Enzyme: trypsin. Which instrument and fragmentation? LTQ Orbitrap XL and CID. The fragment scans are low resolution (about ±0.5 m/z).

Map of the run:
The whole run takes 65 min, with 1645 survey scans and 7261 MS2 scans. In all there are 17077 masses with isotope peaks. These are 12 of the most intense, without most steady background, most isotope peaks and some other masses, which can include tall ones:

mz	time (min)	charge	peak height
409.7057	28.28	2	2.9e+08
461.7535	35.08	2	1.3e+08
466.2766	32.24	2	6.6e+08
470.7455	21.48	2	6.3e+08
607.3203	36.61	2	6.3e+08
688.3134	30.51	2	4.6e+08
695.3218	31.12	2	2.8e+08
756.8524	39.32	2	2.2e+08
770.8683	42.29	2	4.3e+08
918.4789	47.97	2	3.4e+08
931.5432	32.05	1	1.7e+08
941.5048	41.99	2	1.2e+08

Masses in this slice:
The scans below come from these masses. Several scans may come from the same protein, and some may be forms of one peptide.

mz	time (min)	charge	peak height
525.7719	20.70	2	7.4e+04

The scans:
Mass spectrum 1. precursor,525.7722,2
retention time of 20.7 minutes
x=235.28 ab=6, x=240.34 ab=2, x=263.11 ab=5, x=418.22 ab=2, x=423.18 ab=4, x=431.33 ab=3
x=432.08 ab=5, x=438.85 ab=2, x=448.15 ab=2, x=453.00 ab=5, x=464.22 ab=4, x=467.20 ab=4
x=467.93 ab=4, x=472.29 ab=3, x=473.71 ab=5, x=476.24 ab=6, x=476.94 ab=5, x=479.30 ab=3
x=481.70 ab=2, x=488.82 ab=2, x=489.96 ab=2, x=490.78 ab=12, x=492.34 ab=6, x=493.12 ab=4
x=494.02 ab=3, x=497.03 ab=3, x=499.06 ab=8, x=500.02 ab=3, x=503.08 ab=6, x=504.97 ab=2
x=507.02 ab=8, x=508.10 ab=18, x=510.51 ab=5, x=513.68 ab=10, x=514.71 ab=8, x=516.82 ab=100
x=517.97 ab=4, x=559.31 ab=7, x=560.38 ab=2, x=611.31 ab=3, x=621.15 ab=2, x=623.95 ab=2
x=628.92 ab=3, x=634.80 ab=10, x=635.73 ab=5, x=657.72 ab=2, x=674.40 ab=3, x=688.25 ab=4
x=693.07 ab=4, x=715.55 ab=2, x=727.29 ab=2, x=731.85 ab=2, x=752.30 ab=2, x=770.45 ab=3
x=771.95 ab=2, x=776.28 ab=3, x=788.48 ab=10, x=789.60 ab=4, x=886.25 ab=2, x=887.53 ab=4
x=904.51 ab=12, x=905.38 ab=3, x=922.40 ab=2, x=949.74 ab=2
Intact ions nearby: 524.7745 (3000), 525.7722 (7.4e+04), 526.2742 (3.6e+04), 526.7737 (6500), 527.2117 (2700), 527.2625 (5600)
Best match: VYNDHFKK
Reliability: confident, 99%
Peaks accounted for: 235.28: a2 | 263.11: b2 | 492.34: b4 | 516.82: precursor-H2O(2+) | 559.31: y4 | 560.38: y4 isotope | 611.31: b5-H2O | 674.40: y5 | 770.45: y6-H2O | 776.28: b6 | 788.48: y6 | 789.60: y6 isotope | 887.53: b7-NH3 | 904.51: b7 | 905.38: b7 isotope

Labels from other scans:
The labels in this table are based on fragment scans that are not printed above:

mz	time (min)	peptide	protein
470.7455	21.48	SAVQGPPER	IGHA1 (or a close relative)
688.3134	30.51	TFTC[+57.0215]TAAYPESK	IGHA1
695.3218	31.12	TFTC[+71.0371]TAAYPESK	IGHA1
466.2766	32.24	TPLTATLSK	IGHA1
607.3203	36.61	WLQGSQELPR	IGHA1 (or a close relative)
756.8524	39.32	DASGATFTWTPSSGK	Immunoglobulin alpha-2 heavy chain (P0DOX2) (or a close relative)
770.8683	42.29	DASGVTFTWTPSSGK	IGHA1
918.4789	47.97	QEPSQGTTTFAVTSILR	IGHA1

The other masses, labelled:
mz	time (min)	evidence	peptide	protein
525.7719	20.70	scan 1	VYNDHFKK	-
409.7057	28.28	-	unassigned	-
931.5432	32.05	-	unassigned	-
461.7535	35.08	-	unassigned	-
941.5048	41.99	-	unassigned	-